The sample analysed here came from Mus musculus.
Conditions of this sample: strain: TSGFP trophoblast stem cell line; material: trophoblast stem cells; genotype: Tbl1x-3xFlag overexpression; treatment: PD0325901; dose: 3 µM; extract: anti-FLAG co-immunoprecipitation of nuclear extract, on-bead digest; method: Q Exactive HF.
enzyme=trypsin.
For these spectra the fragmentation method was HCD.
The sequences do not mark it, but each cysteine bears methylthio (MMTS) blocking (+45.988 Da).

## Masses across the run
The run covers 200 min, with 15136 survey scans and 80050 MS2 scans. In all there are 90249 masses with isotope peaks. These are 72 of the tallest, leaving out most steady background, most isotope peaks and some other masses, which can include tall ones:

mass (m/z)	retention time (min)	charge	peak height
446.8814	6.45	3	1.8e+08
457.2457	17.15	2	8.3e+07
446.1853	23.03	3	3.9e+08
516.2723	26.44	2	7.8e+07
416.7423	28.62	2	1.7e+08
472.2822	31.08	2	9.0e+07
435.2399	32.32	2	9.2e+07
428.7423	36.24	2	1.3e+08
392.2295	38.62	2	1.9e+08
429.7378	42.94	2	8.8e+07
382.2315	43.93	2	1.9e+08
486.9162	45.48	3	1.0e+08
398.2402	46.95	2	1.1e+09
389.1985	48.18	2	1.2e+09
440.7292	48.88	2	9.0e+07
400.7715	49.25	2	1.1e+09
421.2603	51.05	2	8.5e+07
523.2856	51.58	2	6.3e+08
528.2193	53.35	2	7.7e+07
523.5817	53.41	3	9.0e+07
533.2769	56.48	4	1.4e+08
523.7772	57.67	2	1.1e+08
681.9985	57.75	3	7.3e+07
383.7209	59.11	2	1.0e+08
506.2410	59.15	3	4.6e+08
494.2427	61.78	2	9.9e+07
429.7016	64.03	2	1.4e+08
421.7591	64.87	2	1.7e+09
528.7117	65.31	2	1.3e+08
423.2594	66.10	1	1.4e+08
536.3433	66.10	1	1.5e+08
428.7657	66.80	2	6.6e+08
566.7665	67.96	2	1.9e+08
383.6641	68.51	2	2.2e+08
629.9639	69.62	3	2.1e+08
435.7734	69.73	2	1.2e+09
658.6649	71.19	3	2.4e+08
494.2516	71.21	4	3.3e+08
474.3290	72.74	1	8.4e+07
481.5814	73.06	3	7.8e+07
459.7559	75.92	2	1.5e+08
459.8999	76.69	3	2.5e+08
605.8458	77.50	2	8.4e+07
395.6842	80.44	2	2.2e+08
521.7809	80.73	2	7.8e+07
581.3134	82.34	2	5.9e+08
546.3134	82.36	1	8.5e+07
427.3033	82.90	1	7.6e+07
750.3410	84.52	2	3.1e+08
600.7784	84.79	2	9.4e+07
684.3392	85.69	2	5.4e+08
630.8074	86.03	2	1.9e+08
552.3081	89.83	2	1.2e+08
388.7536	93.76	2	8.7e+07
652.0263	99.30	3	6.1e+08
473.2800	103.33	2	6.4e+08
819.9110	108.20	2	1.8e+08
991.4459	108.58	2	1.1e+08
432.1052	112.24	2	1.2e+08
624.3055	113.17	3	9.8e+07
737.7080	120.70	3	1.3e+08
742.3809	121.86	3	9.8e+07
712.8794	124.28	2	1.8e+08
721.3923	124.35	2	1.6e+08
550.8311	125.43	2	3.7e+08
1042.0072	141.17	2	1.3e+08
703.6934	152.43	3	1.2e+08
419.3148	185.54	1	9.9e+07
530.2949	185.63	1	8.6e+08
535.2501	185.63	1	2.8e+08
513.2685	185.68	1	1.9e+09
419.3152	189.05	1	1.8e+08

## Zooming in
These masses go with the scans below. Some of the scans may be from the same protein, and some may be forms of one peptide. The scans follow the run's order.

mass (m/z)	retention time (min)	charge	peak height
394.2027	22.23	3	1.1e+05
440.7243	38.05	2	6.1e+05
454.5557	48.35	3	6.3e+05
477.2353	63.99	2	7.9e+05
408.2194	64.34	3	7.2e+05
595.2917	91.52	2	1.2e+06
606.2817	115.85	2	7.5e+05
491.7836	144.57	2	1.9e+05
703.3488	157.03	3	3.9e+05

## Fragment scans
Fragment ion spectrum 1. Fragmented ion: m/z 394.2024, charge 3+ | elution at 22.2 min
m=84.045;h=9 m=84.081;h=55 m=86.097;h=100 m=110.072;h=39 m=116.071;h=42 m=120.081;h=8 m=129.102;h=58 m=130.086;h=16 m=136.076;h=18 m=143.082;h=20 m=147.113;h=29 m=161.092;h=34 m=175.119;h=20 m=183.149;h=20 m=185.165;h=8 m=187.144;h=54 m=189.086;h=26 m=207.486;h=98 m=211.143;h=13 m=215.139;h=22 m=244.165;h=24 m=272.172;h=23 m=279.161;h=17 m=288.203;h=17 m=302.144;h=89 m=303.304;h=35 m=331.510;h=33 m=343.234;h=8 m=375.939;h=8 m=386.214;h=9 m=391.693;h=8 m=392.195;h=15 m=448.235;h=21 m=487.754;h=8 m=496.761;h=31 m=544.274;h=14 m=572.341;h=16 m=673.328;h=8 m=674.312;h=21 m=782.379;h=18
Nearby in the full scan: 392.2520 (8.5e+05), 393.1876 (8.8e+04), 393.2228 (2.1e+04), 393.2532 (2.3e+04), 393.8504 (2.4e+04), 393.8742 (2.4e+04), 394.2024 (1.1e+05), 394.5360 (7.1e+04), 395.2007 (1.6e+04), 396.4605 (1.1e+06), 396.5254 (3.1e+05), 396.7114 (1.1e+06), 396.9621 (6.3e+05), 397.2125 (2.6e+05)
Peptide: STPLTHDGQPK, probability 0.99
From: HMG box transcription factor BBX (Bbx, Q8VBW5)
Marked peaks:
m=84.045;h=9 [immonium Q-NH3] m=84.081;h=55 [immonium K-NH3] m=86.097;h=100 [immonium L/I] m=110.072;h=39 [immonium H] m=116.071;h=42 [?] m=120.081;h=8 [?] m=129.102;h=58 [y1-H2O] m=130.086;h=16 [y1-NH3] m=136.076;h=18 [?] m=143.082;h=20 [?] m=147.113;h=29 [y1] m=161.092;h=34 [a2] m=175.119;h=20 [?] m=183.149;h=20 [?] m=185.165;h=8 [?] m=187.144;h=54 [?] m=189.086;h=26 [b2] m=207.486;h=98 [?] m=211.143;h=13 [?] m=215.139;h=22 [?] m=244.165;h=24 [y2] m=272.172;h=23 [?] m=279.161;h=17 [?] m=288.203;h=17 [?] m=302.144;h=89 [?] m=303.304;h=35 [?] m=331.510;h=33 [y9+++] m=343.234;h=8 [?] m=375.939;h=8 [?] m=386.214;h=9 [?] m=391.693;h=8 [y7++] m=392.195;h=15 [?] m=448.235;h=21 [y8++] m=487.754;h=8 [y9-H2O++] m=496.761;h=31 [y9++] m=544.274;h=14 [y5] m=572.341;h=16 [?] m=673.328;h=8 [?] m=674.312;h=21 [?] m=782.379;h=18 [y7]

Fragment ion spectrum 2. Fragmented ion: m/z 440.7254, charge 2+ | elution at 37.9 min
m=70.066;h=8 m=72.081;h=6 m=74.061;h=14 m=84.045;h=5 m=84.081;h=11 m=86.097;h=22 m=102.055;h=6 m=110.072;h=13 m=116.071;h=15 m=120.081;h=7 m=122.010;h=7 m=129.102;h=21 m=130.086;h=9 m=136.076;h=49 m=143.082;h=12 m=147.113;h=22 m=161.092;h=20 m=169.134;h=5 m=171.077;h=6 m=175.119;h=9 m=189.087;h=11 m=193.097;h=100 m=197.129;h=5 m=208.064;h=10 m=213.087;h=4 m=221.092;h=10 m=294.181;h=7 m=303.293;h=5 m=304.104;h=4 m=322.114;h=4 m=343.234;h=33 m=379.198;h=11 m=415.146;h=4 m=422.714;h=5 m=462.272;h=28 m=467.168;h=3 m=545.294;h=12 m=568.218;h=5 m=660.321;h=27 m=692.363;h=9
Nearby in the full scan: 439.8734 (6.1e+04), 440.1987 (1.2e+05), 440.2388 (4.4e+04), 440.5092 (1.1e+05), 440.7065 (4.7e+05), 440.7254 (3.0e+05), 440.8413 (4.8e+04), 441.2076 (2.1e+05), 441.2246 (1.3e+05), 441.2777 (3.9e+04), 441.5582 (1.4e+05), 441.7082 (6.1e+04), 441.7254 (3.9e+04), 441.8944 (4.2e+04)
Peptide: STTEPAFK, probability 0.99
From: HMG box transcription factor BBX (Bbx, Q8VBW5)
Marked peaks:
m=70.066;h=8 [immonium P] m=72.081;h=6 [?] m=74.061;h=14 [immonium T] m=84.045;h=5 [immonium E-H2O] m=84.081;h=11 [immonium K-NH3] m=86.097;h=22 [?] m=102.055;h=6 [immonium E] m=110.072;h=13 [?] m=116.071;h=15 [?] m=120.081;h=7 [immonium F] m=122.010;h=7 [?] m=129.102;h=21 [y1-H2O] m=130.086;h=9 [y1-NH3] m=136.076;h=49 [?] m=143.082;h=12 [?] m=147.113;h=22 [y1] m=161.092;h=20 [a2] m=169.134;h=5 [?] m=171.077;h=6 [b2-H2O] m=175.119;h=9 [?] m=189.087;h=11 [b2] m=193.097;h=100 [?] m=197.129;h=5 [?] m=208.064;h=10 [?] m=213.087;h=4 [?] m=221.092;h=10 [?] m=294.181;h=7 [y2] m=303.293;h=5 [?] m=304.104;h=4 [?] m=322.114;h=4 [?] m=343.234;h=33 [?] m=379.198;h=11 [?] m=415.146;h=4 [?] m=422.714;h=5 [?] m=462.272;h=28 [y4] m=467.168;h=3 [?] m=545.294;h=12 [?] m=568.218;h=5 [?] m=660.321;h=27 [?] m=692.363;h=9 [y6]

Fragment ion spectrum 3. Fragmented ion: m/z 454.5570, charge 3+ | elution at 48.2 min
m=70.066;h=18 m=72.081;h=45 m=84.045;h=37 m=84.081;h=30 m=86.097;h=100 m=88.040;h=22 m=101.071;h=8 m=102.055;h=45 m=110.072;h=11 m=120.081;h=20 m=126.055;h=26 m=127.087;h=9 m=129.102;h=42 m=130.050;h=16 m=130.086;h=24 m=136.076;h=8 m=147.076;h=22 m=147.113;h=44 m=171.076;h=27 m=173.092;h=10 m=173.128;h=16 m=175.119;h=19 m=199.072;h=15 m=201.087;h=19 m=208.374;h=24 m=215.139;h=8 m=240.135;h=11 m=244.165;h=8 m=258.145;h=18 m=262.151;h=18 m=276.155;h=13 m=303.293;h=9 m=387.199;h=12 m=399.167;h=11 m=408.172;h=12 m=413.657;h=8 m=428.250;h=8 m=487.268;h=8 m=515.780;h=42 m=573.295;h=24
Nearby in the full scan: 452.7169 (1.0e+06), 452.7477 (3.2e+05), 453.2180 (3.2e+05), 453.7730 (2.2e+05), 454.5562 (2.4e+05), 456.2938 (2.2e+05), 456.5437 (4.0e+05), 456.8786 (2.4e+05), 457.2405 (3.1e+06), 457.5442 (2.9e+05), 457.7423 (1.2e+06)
Peptide: ESDGGRIEEIEK, probability 0.90
From: HMG box transcription factor BBX (Bbx, Q8VBW5)
Marked peaks:
m=70.066;h=18 [?] m=72.081;h=45 [?] m=84.045;h=37 [immonium E-H2O] m=84.081;h=30 [immonium K-NH3] m=86.097;h=100 [immonium L/I] m=88.040;h=22 [immonium D] m=101.071;h=8 [?] m=102.055;h=45 [a1] m=110.072;h=11 [?] m=120.081;h=20 [?] m=126.055;h=26 [?] m=127.087;h=9 [?] m=129.102;h=42 [y1-H2O] m=130.050;h=16 [?] m=130.086;h=24 [y1-NH3] m=136.076;h=8 [?] m=147.076;h=22 [?] m=147.113;h=44 [y1] m=171.076;h=27 [?] m=173.092;h=10 [?] m=173.128;h=16 [?] m=175.119;h=19 [?] m=199.072;h=15 [b2-H2O] m=201.087;h=19 [?] m=208.374;h=24 [?] m=215.139;h=8 [?] m=240.135;h=11 [?] m=244.165;h=8 [?] m=258.145;h=18 [y2-H2O] m=262.151;h=18 [?] m=276.155;h=13 [y2] m=303.293;h=9 [?] m=387.199;h=12 [?] m=399.167;h=11 [?] m=408.172;h=12 [?] m=413.657;h=8 [?] m=428.250;h=8 [?] m=487.268;h=8 [y8++] m=515.780;h=42 [y9++] m=573.295;h=24 [y10++]

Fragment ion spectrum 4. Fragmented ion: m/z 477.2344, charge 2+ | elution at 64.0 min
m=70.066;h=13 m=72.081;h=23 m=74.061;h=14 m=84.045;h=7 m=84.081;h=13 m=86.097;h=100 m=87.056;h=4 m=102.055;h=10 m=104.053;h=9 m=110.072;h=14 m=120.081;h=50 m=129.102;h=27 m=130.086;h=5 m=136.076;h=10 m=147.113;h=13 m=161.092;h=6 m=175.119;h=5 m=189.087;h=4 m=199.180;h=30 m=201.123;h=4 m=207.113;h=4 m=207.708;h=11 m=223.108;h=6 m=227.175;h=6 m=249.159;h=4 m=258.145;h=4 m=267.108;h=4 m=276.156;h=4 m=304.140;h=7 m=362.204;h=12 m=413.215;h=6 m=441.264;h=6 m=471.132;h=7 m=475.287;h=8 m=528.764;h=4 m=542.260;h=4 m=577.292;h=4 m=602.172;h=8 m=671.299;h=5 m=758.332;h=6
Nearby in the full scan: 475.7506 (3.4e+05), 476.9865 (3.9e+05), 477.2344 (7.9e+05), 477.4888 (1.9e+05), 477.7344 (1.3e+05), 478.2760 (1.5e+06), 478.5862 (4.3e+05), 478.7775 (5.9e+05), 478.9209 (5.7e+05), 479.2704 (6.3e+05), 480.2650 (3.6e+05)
Peptide: EDSFLGSAK, probability 0.90
From: HMG box transcription factor BBX (Bbx, Q8VBW5)
Marked peaks:
m=70.066;h=13 [?] m=72.081;h=23 [?] m=74.061;h=14 [?] m=84.045;h=7 [immonium E-H2O] m=84.081;h=13 [immonium K-NH3] m=86.097;h=100 [immonium L/I] m=87.056;h=4 [?] m=102.055;h=10 [a1] m=104.053;h=9 [?] m=110.072;h=14 [?] m=120.081;h=50 [immonium F] m=129.102;h=27 [y1-H2O] m=130.086;h=5 [y1-NH3] m=136.076;h=10 [?] m=147.113;h=13 [y1] m=161.092;h=6 [?] m=175.119;h=5 [?] m=189.087;h=4 [?] m=199.180;h=30 [?] m=201.123;h=4 [y2-NH3] m=207.113;h=4 [?] m=207.708;h=11 [?] m=223.108;h=6 [?] m=227.175;h=6 [?] m=249.159;h=4 [?] m=258.145;h=4 [internal-LGS] m=267.108;h=4 [?] m=276.156;h=4 [?] m=304.140;h=7 [?] m=362.204;h=12 [y4] m=413.215;h=6 [?] m=441.264;h=6 [?] m=471.132;h=7 [?] m=475.287;h=8 [y5] m=528.764;h=4 [?] m=542.260;h=4 [?] m=577.292;h=4 [?] m=602.172;h=8 [?] m=671.299;h=5 [?] m=758.332;h=6 [?]

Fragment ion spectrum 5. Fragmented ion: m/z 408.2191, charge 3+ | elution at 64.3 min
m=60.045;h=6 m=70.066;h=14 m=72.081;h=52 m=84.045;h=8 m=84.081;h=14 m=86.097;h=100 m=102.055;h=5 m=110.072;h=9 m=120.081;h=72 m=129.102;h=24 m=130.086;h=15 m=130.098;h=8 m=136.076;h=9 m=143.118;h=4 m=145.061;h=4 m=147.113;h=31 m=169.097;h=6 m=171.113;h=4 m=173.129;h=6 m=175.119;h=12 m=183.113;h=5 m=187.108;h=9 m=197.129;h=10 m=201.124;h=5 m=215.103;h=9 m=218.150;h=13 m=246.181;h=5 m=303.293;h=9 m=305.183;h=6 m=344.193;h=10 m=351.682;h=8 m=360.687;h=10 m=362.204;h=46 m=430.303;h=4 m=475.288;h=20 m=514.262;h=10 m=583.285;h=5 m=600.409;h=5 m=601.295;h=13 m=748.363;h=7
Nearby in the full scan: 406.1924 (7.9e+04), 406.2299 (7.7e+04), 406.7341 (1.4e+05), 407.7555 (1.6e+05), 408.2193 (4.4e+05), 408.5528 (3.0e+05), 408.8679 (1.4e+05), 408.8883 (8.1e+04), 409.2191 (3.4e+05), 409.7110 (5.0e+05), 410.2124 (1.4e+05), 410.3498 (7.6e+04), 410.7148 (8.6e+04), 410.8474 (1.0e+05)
Relative to scan 4, this peptide measures about 269.18 Da heavier. Shared peaks include scan 4's y1, y4 and y5.
Peptide: LREDSFLGSAK, probability 0.99
From: HMG box transcription factor BBX (Bbx, Q8VBW5)
Marked peaks:
m=60.045;h=6 [immonium S] m=70.066;h=14 [?] m=72.081;h=52 [?] m=84.045;h=8 [immonium E-H2O] m=84.081;h=14 [immonium K-NH3] m=86.097;h=100 [immonium L/I] m=102.055;h=5 [immonium E] m=110.072;h=9 [?] m=120.081;h=72 [immonium F] m=129.102;h=24 [y1-H2O] m=130.086;h=15 [y1-NH3] m=130.098;h=8 [?] m=136.076;h=9 [?] m=143.118;h=4 [internal-LG-CO] m=145.061;h=4 [internal-GS] m=147.113;h=31 [y1] m=169.097;h=6 [?] m=171.113;h=4 [internal-LG] m=173.129;h=6 [?] m=175.119;h=12 [?] m=183.113;h=5 [?] m=187.108;h=9 [?] m=197.129;h=10 [?] m=201.124;h=5 [y2-NH3] m=215.103;h=9 [?] m=218.150;h=13 [y2] m=246.181;h=5 [?] m=303.293;h=9 [?] m=305.183;h=6 [y3] m=344.193;h=10 [y4-H2O] m=351.682;h=8 [?] m=360.687;h=10 [?] m=362.204;h=46 [y4] m=430.303;h=4 [?] m=475.288;h=20 [y5] m=514.262;h=10 [b4] m=583.285;h=5 [b5-H2O] m=600.409;h=5 [?] m=601.295;h=13 [b5] m=748.363;h=7 [b6]

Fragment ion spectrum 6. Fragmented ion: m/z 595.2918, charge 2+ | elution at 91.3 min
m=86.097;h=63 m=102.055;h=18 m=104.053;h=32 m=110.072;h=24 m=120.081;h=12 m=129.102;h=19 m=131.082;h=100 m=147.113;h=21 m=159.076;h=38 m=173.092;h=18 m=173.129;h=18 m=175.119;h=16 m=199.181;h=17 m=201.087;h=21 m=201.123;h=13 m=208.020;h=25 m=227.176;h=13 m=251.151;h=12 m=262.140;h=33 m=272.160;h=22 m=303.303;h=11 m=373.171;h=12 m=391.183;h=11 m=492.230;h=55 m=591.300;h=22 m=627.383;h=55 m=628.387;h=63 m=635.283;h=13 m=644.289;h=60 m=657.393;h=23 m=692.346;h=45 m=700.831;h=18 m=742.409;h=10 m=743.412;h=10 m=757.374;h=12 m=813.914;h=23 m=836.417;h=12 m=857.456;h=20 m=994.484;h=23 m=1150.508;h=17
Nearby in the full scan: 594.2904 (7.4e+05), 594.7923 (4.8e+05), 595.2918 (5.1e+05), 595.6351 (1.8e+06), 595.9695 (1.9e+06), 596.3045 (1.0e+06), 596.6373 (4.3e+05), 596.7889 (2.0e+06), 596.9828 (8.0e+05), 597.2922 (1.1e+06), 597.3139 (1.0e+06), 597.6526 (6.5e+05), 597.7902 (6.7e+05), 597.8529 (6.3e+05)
Peptide: [Acetyl]-METEPVSVQK, probability 0.60 / other, probability 0.40
From: Protein PML (Pml, Q60953), if the peptide is right
Marked peaks:
m=86.097;h=63 [?] m=102.055;h=18 [immonium E] m=104.053;h=32 [immonium M] m=110.072;h=24 [?] m=120.081;h=12 [?] m=129.102;h=19 [y1-H2O] m=131.082;h=100 [?] m=147.113;h=21 [y1] m=159.076;h=38 [?] m=173.092;h=18 [?] m=173.129;h=18 [?] m=175.119;h=16 [?] m=199.181;h=17 [?] m=201.087;h=21 [?] m=201.123;h=13 [?] m=208.020;h=25 [?] m=227.176;h=13 [?] m=251.151;h=12 [?] m=262.140;h=33 [?] m=272.160;h=22 [y5-NH3++] m=303.303;h=11 [?] m=373.171;h=12 [?] m=391.183;h=11 [?] m=492.230;h=55 [?] m=591.300;h=22 [?] m=627.383;h=55 [?] m=628.387;h=63 [?] m=635.283;h=13 [?] m=644.289;h=60 [?] m=657.393;h=23 [y6] m=692.346;h=45 [?] m=700.831;h=18 [?] m=742.409;h=10 [?] m=743.412;h=10 [?] m=757.374;h=12 [?] m=813.914;h=23 [?] m=836.417;h=12 [?] m=857.456;h=20 [?] m=994.484;h=23 [?] m=1150.508;h=17 [?]

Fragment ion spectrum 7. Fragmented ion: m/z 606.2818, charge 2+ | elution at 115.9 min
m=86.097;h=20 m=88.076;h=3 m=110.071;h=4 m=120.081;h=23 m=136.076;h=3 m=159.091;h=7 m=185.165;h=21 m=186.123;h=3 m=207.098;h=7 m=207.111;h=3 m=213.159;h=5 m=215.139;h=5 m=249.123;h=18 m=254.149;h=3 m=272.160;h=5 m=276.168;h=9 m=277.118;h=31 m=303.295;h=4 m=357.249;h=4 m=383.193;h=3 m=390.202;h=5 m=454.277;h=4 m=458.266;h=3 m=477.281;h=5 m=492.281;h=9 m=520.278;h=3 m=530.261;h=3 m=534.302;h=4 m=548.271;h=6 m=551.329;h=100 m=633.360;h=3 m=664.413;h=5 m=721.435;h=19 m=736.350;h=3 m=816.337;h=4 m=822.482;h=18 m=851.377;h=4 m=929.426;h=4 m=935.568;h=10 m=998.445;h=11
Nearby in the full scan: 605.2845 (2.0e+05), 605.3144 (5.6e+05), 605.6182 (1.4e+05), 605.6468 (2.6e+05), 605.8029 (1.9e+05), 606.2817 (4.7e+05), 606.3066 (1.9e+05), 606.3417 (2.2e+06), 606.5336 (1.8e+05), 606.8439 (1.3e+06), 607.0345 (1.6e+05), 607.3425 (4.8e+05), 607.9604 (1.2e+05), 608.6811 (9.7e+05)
Peptide: NPALTDIYCR, probability 0.60 / other, probability 0.40
From: Protein PML (Pml, Q60953), if the peptide is right
Marked peaks:
m=86.097;h=20 [immonium L/I] m=88.076;h=3 [?] m=110.071;h=4 [?] m=120.081;h=23 [?] m=136.076;h=3 [immonium Y] m=159.091;h=7 [?] m=185.165;h=21 [?] m=186.123;h=3 [?] m=207.098;h=7 [?] m=207.111;h=3 [?] m=213.159;h=5 [?] m=215.139;h=5 [?] m=249.123;h=18 [?] m=254.149;h=3 [?] m=272.160;h=5 [?] m=276.168;h=9 [?] m=277.118;h=31 [?] m=303.295;h=4 [?] m=357.249;h=4 [?] m=383.193;h=3 [?] m=390.202;h=5 [?] m=454.277;h=4 [?] m=458.266;h=3 [?] m=477.281;h=5 [?] m=492.281;h=9 [?] m=520.278;h=3 [?] m=530.261;h=3 [?] m=534.302;h=4 [?] m=548.271;h=6 [?] m=551.329;h=100 [?] m=633.360;h=3 [?] m=664.413;h=5 [?] m=721.435;h=19 [?] m=736.350;h=3 [?] m=816.337;h=4 [y6] m=822.482;h=18 [?] m=851.377;h=4 [?] m=929.426;h=4 [y7] m=935.568;h=10 [?] m=998.445;h=11 [?]
Likely co-fragmented peptide: LVFDDEPTFK (2+, m/z 605.80): b2 = 213.159, y4 = 492.281, y6 = 736.350, y7 = 851.377, y8 = 998.445

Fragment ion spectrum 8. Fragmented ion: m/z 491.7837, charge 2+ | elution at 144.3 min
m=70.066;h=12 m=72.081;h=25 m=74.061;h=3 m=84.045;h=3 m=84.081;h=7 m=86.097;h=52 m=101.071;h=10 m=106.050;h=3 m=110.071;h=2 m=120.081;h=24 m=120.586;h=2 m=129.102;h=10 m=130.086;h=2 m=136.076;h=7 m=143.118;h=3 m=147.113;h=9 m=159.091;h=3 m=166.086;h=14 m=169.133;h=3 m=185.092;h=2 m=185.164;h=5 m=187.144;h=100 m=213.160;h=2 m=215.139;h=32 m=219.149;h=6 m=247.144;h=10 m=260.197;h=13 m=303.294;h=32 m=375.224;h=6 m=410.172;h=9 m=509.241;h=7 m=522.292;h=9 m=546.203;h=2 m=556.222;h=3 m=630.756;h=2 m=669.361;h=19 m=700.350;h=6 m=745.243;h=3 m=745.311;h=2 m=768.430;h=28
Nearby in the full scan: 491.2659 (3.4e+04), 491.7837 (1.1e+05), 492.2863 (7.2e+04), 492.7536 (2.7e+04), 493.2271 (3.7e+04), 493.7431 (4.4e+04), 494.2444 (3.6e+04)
Peptide: TLVFFDLK, probability 0.99
From: Protein PML (Pml, Q60953)
Marked peaks:
m=70.066;h=12 [?] m=72.081;h=25 [immonium V] m=74.061;h=3 [a1] m=84.045;h=3 [?] m=84.081;h=7 [immonium K-NH3] m=86.097;h=52 [immonium L/I] m=101.071;h=10 [?] m=106.050;h=3 [?] m=110.071;h=2 [?] m=120.081;h=24 [immonium F] m=120.586;h=2 [?] m=129.102;h=10 [y1-H2O] m=130.086;h=2 [y1-NH3] m=136.076;h=7 [?] m=143.118;h=3 [?] m=147.113;h=9 [y1] m=159.091;h=3 [?] m=166.086;h=14 [?] m=169.133;h=3 [?] m=185.092;h=2 [?] m=185.164;h=5 [internal-LV-CO] m=187.144;h=100 [a2] m=213.160;h=2 [internal-LV] m=215.139;h=32 [b2] m=219.149;h=6 [internal-VF-CO] m=247.144;h=10 [internal-VF] m=260.197;h=13 [y2] m=303.294;h=32 [?] m=375.224;h=6 [y3] m=410.172;h=9 [internal-FFD] m=509.241;h=7 [internal-VFFD] m=522.292;h=9 [y4] m=546.203;h=2 [?] m=556.222;h=3 [?] m=630.756;h=2 [?] m=669.361;h=19 [y5] m=700.350;h=6 [?] m=745.243;h=3 [?] m=745.311;h=2 [?] m=768.430;h=28 [y6]

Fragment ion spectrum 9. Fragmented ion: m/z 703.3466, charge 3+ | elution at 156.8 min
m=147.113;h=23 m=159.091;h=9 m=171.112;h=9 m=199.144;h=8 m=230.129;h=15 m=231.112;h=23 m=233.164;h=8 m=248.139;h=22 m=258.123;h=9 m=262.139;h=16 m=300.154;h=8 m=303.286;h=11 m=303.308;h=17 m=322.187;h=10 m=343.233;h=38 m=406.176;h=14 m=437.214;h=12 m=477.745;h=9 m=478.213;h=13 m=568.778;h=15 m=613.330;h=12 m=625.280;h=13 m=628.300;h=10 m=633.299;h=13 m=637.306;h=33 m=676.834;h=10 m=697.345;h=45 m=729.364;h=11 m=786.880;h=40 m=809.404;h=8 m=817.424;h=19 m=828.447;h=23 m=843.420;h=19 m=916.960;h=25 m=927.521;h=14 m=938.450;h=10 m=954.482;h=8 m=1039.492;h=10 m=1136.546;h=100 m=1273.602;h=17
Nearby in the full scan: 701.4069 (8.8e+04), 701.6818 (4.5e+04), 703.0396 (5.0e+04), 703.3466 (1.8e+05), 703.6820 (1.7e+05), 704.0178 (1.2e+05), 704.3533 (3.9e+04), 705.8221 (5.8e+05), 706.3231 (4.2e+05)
Peptide: QFFLDAIHPTEAIFSEDK, probability 0.99
From: HMG box transcription factor BBX (Bbx, Q8VBW5)
Marked peaks:
m=147.113;h=23 [y1] m=159.091;h=9 [?] m=171.112;h=9 [?] m=199.144;h=8 [?] m=230.129;h=15 [?] m=231.112;h=23 [?] m=233.164;h=8 [?] m=248.139;h=22 [a2] m=258.123;h=9 [b2-H2O] m=262.139;h=16 [y2] m=300.154;h=8 [internal-LDA] m=303.286;h=11 [?] m=303.308;h=17 [?] m=322.187;h=10 [internal-AIH] m=343.233;h=38 [?] m=406.176;h=14 [b3-NH3] m=437.214;h=12 [internal-DAIH] m=477.745;h=9 [b8-H2O++] m=478.213;h=13 [y4] m=568.778;h=15 [y10++] m=613.330;h=12 [?] m=625.280;h=13 [y5] m=628.300;h=10 [y11-H2O++] m=633.299;h=13 [b5-H2O] m=637.306;h=33 [y11++] m=676.834;h=10 [b12-H2O++] m=697.345;h=45 [parent-H2O+++] m=729.364;h=11 [y13++] m=786.880;h=40 [y14++] m=809.404;h=8 [y7] m=817.424;h=19 [b7-H2O] m=828.447;h=23 [?] m=843.420;h=19 [y15++] m=916.960;h=25 [y16++] m=927.521;h=14 [?] m=938.450;h=10 [y8] m=954.482;h=8 [b8-H2O] m=1039.492;h=10 [y9] m=1136.546;h=100 [y10] m=1273.602;h=17 [y11]

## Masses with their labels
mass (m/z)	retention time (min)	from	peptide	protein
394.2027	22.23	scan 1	STPLTHDGQPK	Bbx
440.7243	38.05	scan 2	STTEPAFK	Bbx
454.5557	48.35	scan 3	ESDGGRIEEIEK	Bbx
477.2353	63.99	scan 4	EDSFLGSAK	Bbx
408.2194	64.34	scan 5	LREDSFLGSAK	Bbx
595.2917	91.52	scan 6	[Acetyl]-METEPVSVQK (uncertain)	Pml, if the peptide is right
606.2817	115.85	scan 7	NPALTDIYCR (uncertain)	Pml, if the peptide is right
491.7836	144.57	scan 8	TLVFFDLK	Pml
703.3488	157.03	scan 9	QFFLDAIHPTEAIFSEDK	Bbx

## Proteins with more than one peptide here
- Scans 1, 2, 3, 4, 5 and 9: 6 peptides of HMG box transcription factor BBX (Bbx, Q8VBW5). These scans cover residues 321-332, 675-685, 741-766 and 883-893 of its 907 residues.